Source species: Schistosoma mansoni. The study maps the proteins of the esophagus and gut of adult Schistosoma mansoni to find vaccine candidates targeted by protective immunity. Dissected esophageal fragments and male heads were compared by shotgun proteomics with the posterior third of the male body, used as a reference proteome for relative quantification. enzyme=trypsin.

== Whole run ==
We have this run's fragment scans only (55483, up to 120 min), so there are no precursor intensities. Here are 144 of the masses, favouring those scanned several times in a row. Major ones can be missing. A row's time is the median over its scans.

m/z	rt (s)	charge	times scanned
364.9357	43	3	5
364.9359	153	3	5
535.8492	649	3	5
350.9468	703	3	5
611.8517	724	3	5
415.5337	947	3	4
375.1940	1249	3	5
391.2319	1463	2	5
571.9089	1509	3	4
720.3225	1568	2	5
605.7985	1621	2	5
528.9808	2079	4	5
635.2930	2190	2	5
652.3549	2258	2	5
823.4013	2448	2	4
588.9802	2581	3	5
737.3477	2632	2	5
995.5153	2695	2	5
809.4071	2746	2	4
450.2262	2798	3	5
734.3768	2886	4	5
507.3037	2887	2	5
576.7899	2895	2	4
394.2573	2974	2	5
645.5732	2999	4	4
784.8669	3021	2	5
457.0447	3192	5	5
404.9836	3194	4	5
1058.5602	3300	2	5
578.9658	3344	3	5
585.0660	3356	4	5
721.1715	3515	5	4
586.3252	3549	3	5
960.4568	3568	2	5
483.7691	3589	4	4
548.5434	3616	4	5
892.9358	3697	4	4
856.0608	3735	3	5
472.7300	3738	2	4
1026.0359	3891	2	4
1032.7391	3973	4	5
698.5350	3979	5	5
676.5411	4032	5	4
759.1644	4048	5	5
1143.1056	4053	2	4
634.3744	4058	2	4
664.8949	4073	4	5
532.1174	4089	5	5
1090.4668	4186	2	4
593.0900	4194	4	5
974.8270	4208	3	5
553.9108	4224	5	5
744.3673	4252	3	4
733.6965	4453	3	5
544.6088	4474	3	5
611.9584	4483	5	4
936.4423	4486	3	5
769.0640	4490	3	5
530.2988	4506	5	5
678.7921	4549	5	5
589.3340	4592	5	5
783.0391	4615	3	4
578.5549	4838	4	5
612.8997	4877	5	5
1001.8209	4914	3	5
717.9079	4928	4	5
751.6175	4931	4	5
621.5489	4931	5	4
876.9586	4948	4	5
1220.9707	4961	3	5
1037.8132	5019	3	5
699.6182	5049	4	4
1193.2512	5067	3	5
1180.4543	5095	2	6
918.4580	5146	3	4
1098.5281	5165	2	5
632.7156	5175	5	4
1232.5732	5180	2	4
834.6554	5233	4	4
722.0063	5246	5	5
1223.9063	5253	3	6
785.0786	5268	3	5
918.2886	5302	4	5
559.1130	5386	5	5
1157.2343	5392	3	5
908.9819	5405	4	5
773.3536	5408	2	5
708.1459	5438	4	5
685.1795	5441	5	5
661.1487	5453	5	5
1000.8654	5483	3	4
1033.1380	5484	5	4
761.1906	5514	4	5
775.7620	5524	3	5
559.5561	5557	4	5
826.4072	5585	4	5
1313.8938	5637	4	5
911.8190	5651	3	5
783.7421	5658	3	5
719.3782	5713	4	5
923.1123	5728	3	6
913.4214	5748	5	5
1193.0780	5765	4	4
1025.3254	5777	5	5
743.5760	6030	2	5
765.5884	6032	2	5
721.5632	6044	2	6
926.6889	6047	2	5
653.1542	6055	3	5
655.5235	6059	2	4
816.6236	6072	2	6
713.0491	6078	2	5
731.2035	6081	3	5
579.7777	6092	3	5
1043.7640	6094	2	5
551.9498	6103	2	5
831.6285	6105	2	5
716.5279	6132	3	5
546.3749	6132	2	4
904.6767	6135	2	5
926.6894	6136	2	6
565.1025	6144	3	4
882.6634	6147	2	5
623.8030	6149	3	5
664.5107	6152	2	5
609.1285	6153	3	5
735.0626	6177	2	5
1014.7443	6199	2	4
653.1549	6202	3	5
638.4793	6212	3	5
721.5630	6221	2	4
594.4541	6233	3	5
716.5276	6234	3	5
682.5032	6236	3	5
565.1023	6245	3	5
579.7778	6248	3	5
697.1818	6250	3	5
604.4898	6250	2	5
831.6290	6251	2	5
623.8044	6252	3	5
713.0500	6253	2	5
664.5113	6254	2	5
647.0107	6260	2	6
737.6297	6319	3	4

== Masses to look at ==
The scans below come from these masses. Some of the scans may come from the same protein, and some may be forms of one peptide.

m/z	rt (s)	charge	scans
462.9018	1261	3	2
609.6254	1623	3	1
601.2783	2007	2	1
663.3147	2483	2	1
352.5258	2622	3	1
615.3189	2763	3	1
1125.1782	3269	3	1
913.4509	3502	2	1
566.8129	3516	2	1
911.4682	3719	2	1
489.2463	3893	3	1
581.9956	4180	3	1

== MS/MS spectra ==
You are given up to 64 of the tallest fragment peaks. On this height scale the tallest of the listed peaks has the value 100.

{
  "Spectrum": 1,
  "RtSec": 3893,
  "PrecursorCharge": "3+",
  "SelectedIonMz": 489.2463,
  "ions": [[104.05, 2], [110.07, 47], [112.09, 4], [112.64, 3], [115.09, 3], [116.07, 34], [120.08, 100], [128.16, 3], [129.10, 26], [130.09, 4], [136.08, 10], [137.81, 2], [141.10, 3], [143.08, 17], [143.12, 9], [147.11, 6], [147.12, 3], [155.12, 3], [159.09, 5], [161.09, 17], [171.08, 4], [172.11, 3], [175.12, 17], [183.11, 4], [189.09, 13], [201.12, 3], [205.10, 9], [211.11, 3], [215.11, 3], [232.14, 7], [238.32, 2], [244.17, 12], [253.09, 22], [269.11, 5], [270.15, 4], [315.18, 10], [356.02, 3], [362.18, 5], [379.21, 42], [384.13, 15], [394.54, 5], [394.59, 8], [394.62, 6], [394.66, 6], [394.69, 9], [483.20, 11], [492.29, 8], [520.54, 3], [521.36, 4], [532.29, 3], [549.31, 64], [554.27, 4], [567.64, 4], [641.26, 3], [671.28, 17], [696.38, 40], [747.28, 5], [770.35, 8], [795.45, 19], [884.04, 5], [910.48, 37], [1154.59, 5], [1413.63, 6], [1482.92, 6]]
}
Annotated peaks: y1+ (175.12) | y2+ (232.14) | y3+ (379.21) | y4+ (492.29) | y5+ (549.31) | y6+ (696.38) | y7+ (795.45) | y8+ (910.48) | b2+ (189.09) | b6+ (671.28) | b7+ (770.35) | y2-NH3+ (215.11) | y3-NH3+ (362.18) | y5-NH3+ (532.29) | b2-H2O+ (171.08) | b3-H2O+ (270.15) | a2+ (161.09) | int TV-H2O (183.11) | int TV (201.12) | int FG (205.10) | int HD (253.09) | int MH (269.11) | int MHD (384.13) | int VMHD (483.20) | immonium M (104.05) | immonium H (110.07) | immonium R-NH3 (112.09) | immonium F (120.08)
Peptide call: STVMHDVFGIFGR (confidence 0.99)
From: Pentatricopeptide repeat-containing protein (A0A3Q0KQE9)

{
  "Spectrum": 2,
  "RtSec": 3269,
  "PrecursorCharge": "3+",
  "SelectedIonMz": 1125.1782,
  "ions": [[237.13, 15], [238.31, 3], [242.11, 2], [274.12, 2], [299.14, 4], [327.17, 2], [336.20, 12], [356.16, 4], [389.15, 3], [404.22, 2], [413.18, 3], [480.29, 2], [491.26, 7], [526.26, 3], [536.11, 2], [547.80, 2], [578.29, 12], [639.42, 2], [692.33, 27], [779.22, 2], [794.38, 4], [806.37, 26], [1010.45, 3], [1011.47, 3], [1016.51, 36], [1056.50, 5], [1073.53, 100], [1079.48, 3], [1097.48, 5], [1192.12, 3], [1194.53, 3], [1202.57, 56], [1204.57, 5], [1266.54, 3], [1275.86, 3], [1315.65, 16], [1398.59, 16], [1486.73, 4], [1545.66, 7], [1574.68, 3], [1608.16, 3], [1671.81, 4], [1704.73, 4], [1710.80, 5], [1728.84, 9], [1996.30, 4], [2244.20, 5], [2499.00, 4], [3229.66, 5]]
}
Annotated peaks: y3+ (404.22) | y4+ (491.26) | y5+ (578.29) | y6+ (692.33) | y7+ (806.37) | y9+ (1016.51) | y10+ (1073.53) | y11+ (1202.57) | y12+ (1315.65) | y14+ (1486.73) | b2+ (237.13) | b3+ (336.20) | b7+ (794.38) | b9+ (1010.45) | b10+ (1097.48) | b12+ (1398.59) | b13+ (1545.66) | y10-NH3+ (1056.50) | y17-NH3+ (1710.80) | b10-H2O+ (1079.48) | b11-NH3+ (1266.54) | int GPS (242.11) | int SW (274.12) | int PSGN (356.16) | int SWD (389.15) | int PLNNS (526.26)
Peptide call: VHVTQNDSESWDFTGPSGNLEGPLNNSSTQR (confidence 0.99)
From: Heterogeneous nuclear ribonucleoprotein l (Hnrnp l), putative (A0A3Q0KBW8)

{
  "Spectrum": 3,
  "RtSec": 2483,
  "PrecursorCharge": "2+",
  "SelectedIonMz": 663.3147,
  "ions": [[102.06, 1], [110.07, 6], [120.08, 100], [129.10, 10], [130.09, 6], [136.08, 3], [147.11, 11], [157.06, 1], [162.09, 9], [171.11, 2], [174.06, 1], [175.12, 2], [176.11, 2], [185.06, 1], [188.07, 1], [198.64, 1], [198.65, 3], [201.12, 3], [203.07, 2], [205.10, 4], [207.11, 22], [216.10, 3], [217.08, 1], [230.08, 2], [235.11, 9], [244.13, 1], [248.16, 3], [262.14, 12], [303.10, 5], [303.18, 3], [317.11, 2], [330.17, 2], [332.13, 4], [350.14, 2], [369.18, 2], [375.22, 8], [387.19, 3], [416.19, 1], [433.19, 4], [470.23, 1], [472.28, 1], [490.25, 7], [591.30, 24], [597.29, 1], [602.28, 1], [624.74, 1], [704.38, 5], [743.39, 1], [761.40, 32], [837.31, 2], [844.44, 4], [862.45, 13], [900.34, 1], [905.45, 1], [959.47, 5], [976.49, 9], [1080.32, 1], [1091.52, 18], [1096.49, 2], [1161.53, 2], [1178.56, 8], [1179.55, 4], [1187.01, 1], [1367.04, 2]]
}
Annotated peaks: y1+ (147.11) | y2+ (262.14) | y3+ (375.22) | y4+ (490.25) | y5+ (591.30) | y6+ (704.38) | y7+ (761.40) | y8+ (862.45) | y9+ (976.49) | y10+ (1091.52) | y11+ (1178.56) | b2+ (235.11) | b3+ (350.14) | y1-H2O+ (129.10) | y1-NH3+ (130.09) | y2-H2O+ (244.13) | y7-H2O+ (743.39) | y8-H2O+ (844.44) | y9-NH3+ (959.47) | y11-NH3+ (1161.53) | b3-H2O+ (332.13) | a2+ (207.11) | int GL (171.11) | int SD-H2O (185.06) | int SD (203.07) | int NT (216.10) | int TD (217.08) | int DN (230.08) | int SDN (317.11) | int LTD (330.17) | int GLTD (387.19) | immonium F (120.08)
Peptide call: FSDNTGLTDIDK (confidence 0.99)
From: Pentatricopeptide repeat-containing protein (A0A3Q0KQE9)

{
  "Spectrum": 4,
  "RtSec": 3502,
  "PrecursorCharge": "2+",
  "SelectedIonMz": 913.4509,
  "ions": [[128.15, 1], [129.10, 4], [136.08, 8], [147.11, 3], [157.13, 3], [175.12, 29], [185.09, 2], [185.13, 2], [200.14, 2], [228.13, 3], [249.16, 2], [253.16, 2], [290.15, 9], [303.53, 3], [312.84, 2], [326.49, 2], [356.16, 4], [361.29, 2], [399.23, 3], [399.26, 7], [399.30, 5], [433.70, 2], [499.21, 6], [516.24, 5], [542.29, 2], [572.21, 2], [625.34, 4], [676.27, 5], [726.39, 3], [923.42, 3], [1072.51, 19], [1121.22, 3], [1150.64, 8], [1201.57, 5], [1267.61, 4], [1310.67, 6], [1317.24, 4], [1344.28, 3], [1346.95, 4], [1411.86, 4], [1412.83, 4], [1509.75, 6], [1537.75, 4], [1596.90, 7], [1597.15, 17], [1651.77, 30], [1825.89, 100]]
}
Annotated peaks: y1+ (175.12) | y2+ (290.15) | y4+ (516.24) | y5+ (676.27) | y9+ (1072.51) | y10+ (1201.57) | b3+ (356.16) | b5+ (625.34) | b10+ (1150.64) | b11+ (1310.67) | b14+ (1651.77) | y4-NH3+ (499.21) | precursor+ (1825.89) | int LRE (399.23)
Peptide call: (pyro)-QMILREPSIVC(cam)PEDR (confidence 0.99)
From: Secreted protein (G4VKA4)

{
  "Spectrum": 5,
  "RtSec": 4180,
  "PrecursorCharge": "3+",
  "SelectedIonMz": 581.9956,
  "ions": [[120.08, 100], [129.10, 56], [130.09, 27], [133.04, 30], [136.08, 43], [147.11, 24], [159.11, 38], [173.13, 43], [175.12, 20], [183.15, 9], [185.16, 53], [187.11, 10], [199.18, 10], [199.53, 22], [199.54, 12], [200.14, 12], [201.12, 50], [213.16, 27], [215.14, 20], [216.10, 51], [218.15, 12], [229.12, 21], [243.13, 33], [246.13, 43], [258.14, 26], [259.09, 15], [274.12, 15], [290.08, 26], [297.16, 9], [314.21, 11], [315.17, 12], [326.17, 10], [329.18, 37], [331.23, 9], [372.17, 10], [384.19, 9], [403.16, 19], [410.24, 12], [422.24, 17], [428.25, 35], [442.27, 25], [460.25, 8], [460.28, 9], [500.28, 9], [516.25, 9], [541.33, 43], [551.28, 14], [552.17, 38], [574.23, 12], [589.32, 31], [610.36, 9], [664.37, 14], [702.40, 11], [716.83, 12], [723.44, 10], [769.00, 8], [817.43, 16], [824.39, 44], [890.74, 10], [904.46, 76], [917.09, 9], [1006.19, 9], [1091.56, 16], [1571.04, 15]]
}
Annotated peaks: y1+ (147.11) | y2+ (218.15) | y3+ (331.23) | y4+ (460.28) | y5+ (589.32) | y6+ (702.40) | y7+ (817.43) | y8+ (904.46) | b2+ (213.16) | b3+ (314.21) | b4+ (428.25) | b5+ (541.33) | y1-H2O+ (129.10) | y1-NH3+ (130.09) | y2-H2O+ (200.14) | y2-NH3+ (201.12) | y4-H2O+ (442.27) | b4-H2O+ (410.24) | b7-H2O+ (723.44) | a2+ (185.16) | int VTN-H2O (297.16) | int VTN (315.17) | int TNI (329.18) | int IEE (372.17)
Peptide call: LVTNIISVSDIEEIAK (confidence 0.99)
From: Pentatricopeptide repeat-containing protein (A0A3Q0KQE9)
Probable second peptide in the scan: C(cam)EFDLGSIC(cam)IEFQK (3+, m/z 582.60): b2+ (290.08) | y3+ (422.24) | y4+ (551.28) | b4+ (552.17) | y6+ (824.39)

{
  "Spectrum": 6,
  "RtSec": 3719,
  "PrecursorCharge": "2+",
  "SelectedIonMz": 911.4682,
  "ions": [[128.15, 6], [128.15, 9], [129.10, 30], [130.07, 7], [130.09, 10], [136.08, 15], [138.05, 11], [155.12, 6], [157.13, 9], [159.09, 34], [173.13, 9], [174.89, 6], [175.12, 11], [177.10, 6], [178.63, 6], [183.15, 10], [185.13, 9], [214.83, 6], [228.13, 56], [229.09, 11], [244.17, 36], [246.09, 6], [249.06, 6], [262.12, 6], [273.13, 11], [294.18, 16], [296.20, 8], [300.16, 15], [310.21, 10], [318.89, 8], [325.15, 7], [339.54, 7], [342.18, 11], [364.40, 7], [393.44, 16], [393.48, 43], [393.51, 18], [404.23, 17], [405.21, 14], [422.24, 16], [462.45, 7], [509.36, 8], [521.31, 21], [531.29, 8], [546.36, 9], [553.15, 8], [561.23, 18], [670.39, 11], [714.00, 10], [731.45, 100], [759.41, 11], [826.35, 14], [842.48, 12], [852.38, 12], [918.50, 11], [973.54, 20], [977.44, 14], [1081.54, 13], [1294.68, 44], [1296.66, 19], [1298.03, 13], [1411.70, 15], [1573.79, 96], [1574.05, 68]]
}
Annotated peaks: y2+ (294.18) | y3+ (422.24) | y4+ (521.31) | y6+ (731.45) | y11+ (1294.68) | b2+ (228.13) | b3+ (342.18) | y1-H2O+ (129.10) | y1-NH3+ (130.09) | y3-H2O+ (404.23) | y3-NH3+ (405.21) | y7-NH3+ (842.48) | b3-NH3+ (325.15) | int PIV (310.21) | immonium W (159.09)
Peptide call: LNNWSSFNQPIVQFK (confidence 0.99)
From: Putative partner of ralbp-1 (A0A3Q0KQQ7)

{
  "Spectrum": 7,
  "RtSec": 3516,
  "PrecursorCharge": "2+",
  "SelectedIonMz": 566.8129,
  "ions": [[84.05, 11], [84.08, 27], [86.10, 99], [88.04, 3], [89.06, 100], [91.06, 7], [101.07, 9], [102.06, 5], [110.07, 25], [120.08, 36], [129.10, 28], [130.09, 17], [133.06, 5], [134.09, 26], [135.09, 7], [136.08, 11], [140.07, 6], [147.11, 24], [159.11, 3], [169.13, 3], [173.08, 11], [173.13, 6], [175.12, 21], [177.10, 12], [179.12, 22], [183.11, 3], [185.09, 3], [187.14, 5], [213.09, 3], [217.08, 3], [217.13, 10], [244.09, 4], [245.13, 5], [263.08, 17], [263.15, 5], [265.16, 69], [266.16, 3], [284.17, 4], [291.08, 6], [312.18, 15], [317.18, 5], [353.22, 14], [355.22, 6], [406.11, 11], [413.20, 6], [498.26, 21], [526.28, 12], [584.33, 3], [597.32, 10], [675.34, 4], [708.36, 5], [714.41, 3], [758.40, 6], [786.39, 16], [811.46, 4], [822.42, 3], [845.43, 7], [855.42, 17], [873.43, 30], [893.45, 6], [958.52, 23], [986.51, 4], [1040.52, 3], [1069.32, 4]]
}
Annotated peaks: y1+ (147.11) | b3+ (413.20) | b4+ (526.28) | b6+ (786.39) | b7+ (873.43) | b8+ (986.51) | y1-H2O+ (129.10) | y1-NH3+ (130.09) | b7-H2O+ (855.42) | a6+ (758.40) | a7+ (845.43) | a8+ (958.52) | immonium K-NH3 (84.08) | immonium L/I (86.10) | immonium Y (136.08)
Peptide call: C(pyrocam)LRIPYSIK (confidence 0.70)
From: Secreted protein (G4VKA4), if the peptide is right

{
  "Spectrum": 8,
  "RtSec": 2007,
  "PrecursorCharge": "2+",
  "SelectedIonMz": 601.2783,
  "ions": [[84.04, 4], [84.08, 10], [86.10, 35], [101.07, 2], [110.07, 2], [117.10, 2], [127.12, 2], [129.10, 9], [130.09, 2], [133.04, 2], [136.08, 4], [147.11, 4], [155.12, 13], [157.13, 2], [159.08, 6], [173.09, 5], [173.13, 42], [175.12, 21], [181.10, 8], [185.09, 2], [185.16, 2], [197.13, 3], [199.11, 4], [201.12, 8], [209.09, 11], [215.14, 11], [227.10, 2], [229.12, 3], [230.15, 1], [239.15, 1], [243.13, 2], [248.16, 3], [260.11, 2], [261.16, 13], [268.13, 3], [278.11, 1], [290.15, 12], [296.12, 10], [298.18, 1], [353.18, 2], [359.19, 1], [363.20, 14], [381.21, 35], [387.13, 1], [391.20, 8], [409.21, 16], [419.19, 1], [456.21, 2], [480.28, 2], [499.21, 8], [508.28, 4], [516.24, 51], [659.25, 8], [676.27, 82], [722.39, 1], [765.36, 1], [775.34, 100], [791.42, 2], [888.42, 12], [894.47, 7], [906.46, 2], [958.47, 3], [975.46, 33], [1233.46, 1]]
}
Against scan 4, the neutral mass is about 624.35 Da lighter. The peaks in common include that scan's y1+, y2+, y4+ and y5+.
Annotated peaks: y1+ (175.12) | y2+ (290.15) | y3+ (419.19) | y4+ (516.24) | y5+ (676.27) | y6+ (775.34) | y7+ (888.42) | y8+ (975.46) | b2+ (227.10) | y4-NH3+ (499.21) | y5-NH3+ (659.25) | b2-H2O+ (209.09) | b3-H2O+ (296.12) | b4-H2O+ (409.21) | b5-H2O+ (508.28) | b7-H2O+ (765.36) | a2+ (199.11) | int SI-CO (173.13) | int PS (185.09) | int SI (201.12) | int VC(cam) (260.11) | int PSI (298.18) | int C(cam)PE (387.13) | immonium E-H2O (84.04) | immonium L/I (86.10) | immonium C(cam) (133.04)
Peptide call: EPSIVC(cam)PEDR (confidence 0.99)
From: Secreted protein (G4VKA4)

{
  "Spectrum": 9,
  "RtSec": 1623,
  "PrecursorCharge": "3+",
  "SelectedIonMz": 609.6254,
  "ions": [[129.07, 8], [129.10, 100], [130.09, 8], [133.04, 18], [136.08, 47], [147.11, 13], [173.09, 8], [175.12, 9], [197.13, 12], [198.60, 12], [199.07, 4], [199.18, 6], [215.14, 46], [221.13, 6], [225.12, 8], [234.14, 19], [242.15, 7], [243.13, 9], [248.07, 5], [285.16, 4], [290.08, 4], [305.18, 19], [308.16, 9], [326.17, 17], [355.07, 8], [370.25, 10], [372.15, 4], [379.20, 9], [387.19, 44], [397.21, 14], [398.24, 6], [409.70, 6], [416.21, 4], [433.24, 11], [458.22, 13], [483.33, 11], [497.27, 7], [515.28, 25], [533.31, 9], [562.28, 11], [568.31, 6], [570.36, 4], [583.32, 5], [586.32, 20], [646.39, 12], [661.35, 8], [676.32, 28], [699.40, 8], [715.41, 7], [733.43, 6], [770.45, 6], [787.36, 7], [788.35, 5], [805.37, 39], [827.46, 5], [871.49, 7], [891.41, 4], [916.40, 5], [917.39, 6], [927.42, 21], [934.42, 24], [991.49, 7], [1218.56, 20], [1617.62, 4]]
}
Annotated peaks: y1+ (147.11) | y2+ (234.14) | y3+ (305.18) | y4+ (433.24) | y5+ (562.28) | y6+ (676.32) | y7+ (805.37) | y8+ (934.42) | b4+ (370.25) | b5+ (483.33) | b6+ (646.39) | b7+ (733.43) | y1-H2O+ (129.10) | y1-NH3+ (130.09) | y4-NH3+ (416.21) | y7-H2O+ (787.36) | y7-NH3+ (788.35) | y8-H2O+ (916.40) | y8-NH3+ (917.39) | b7-H2O+ (715.41) | int GAL (242.15) | int NEQ (372.15) | immonium C(cam) (133.04) | immonium Y (136.08)
Peptide call: IKGALYSC(cam)EENEQASK (confidence 0.99)
From: Pentatricopeptide repeat-containing protein (A0A3Q0KQE9)

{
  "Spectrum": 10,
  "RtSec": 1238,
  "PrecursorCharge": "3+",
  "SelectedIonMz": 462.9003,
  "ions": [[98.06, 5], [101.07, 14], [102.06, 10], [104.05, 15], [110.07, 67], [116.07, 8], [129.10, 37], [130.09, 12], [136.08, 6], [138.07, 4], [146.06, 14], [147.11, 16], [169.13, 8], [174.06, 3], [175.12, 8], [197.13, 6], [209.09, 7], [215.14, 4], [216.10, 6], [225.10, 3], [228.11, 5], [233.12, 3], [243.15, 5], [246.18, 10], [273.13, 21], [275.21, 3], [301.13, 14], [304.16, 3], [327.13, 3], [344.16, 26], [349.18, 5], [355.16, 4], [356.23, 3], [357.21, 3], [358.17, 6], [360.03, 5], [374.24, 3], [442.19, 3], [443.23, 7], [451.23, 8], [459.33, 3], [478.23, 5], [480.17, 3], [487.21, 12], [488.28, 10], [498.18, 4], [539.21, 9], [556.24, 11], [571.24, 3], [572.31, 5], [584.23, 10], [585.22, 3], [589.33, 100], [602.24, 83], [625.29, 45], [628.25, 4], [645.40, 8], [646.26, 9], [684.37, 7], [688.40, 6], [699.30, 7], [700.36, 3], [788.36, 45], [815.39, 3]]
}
Annotated peaks: y1+ (147.11) | y2+ (246.18) | y3+ (374.24) | y4+ (488.28) | y5+ (589.33) | y6+ (688.40) | b2+ (243.15) | b3+ (358.17) | b4+ (487.21) | b5+ (602.24) | b6+ (699.30) | y1-H2O+ (129.10) | y1-NH3+ (130.09) | y3-H2O+ (356.23) | y3-NH3+ (357.21) | y5-NH3+ (572.31) | b5-H2O+ (584.23) | b5-NH3+ (585.22) | int TNQ (344.16) | int VTNQ (443.23) | immonium Q (101.07) | immonium E (102.06)
Peptide call: NKDEDPVTNQVK (confidence 0.99)
From: Pentatricopeptide repeat-containing protein (A0A3Q0KQE9)

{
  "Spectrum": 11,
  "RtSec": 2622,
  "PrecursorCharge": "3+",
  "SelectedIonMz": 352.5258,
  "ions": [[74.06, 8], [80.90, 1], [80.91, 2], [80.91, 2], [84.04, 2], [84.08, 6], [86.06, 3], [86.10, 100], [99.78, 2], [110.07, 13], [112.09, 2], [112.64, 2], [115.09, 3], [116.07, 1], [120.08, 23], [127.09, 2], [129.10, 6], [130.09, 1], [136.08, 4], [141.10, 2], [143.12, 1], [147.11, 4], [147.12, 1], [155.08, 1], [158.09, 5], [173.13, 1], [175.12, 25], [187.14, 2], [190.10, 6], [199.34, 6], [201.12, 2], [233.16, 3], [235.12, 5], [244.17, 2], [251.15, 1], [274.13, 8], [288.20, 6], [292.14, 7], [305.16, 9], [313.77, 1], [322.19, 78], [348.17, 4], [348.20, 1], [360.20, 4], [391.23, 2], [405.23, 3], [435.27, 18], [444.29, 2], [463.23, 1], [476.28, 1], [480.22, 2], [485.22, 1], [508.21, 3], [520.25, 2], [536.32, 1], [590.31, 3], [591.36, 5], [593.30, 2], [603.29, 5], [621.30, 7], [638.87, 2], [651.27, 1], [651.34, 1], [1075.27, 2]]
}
Annotated peaks: y1+ (175.12) | y2+ (322.19) | y3+ (435.27) | y4+ (536.32) | y5+ (651.34) | b2+ (155.08) | b3+ (292.14) | b4+ (405.23) | b5+ (520.25) | b6+ (621.30) | y1-NH3+ (158.09) | y2-NH3+ (305.16) | b3-H2O+ (274.13) | b6-H2O+ (603.29) | a2+ (127.09) | a6+ (593.30) | int PH (235.12) | int HL (251.15) | int PHL (348.20) | int PHLD (463.23) | immonium T (74.06) | immonium L/I (86.10) | immonium H (110.07) | immonium R-NH3 (112.09) | immonium F (120.08)
Peptide call: GPHLDTLFR (confidence 0.99)
From: Pentatricopeptide repeat-containing protein (A0A3Q0KQE9)

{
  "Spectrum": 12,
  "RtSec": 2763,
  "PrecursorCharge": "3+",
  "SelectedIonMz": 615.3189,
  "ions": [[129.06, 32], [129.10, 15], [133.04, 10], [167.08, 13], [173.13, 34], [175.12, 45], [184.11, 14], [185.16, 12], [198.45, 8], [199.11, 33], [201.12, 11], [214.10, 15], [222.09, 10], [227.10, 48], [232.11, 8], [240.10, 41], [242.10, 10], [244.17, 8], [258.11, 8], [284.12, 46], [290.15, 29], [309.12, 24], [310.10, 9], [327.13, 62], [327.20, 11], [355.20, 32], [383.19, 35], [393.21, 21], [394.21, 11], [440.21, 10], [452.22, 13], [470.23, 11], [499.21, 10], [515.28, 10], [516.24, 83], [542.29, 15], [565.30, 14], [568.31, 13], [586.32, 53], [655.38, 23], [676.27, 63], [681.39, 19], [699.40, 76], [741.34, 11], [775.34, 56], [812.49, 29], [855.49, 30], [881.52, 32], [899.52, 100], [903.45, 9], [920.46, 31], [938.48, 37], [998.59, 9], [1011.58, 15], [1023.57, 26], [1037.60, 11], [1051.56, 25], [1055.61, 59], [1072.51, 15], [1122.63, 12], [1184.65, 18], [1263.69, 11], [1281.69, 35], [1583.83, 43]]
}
Annotated peaks: y1+ (175.12) | y2+ (290.15) | y4+ (516.24) | y5+ (676.27) | y6+ (775.34) | y9+ (1072.51) | y13+ (1583.83) | y4-NH3+ (499.21) | b2-H2O+ (242.10) | b8-NH3+ (938.48) | b9-NH3+ (1051.56) | a2+ (232.11) | immonium C(cam) (133.04)
Peptide call: QMILREPSIVC(cam)PEDR at M+1 (confidence 0.90)
From: Secreted protein (G4VKA4)

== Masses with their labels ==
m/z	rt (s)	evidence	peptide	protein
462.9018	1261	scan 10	NKDEDPVTNQVK	Pentatricopeptide repeat-containing protein (A0A3Q0KQE9)
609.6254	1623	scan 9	IKGALYSC(cam)EENEQASK	Pentatricopeptide repeat-containing protein (A0A3Q0KQE9)
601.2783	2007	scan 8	EPSIVC(cam)PEDR	Secreted protein (G4VKA4)
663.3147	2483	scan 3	FSDNTGLTDIDK	Pentatricopeptide repeat-containing protein (A0A3Q0KQE9)
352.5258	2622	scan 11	GPHLDTLFR	Pentatricopeptide repeat-containing protein (A0A3Q0KQE9)
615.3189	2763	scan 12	QMILREPSIVC(cam)PEDR at M+1	Secreted protein (G4VKA4)
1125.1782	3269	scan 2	VHVTQNDSESWDFTGPSGNLEGPLNNSSTQR	Heterogeneous nuclear ribonucleoprotein l (Hnrnp l), putative (A0A3Q0KBW8)
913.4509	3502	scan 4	(pyro)-QMILREPSIVC(cam)PEDR	Secreted protein (G4VKA4)
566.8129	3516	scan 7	C(pyrocam)LRIPYSIK (uncertain)	Secreted protein (G4VKA4), if the peptide is right
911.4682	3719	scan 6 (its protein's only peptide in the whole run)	LNNWSSFNQPIVQFK	Putative partner of ralbp-1 (A0A3Q0KQQ7) (rests on one peptide)
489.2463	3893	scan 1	STVMHDVFGIFGR	Pentatricopeptide repeat-containing protein (A0A3Q0KQE9)
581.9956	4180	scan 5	LVTNIISVSDIEEIAK	Pentatricopeptide repeat-containing protein (A0A3Q0KQE9)

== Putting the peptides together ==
- Scans 1, 3, 5, 9, 10 and 11: 6 peptides of Pentatricopeptide repeat-containing protein (A0A3Q0KQE9). These scans cover residues 56-67, 74-89, 493-508, 512-524, 626-637 and 757-765 of its 932 residues.
- Scans 4, 8 and 12: 2 peptides of Secreted protein (G4VKA4). These scans cover residues 62-76 of its 81 residues. Scan 7 may belong here too.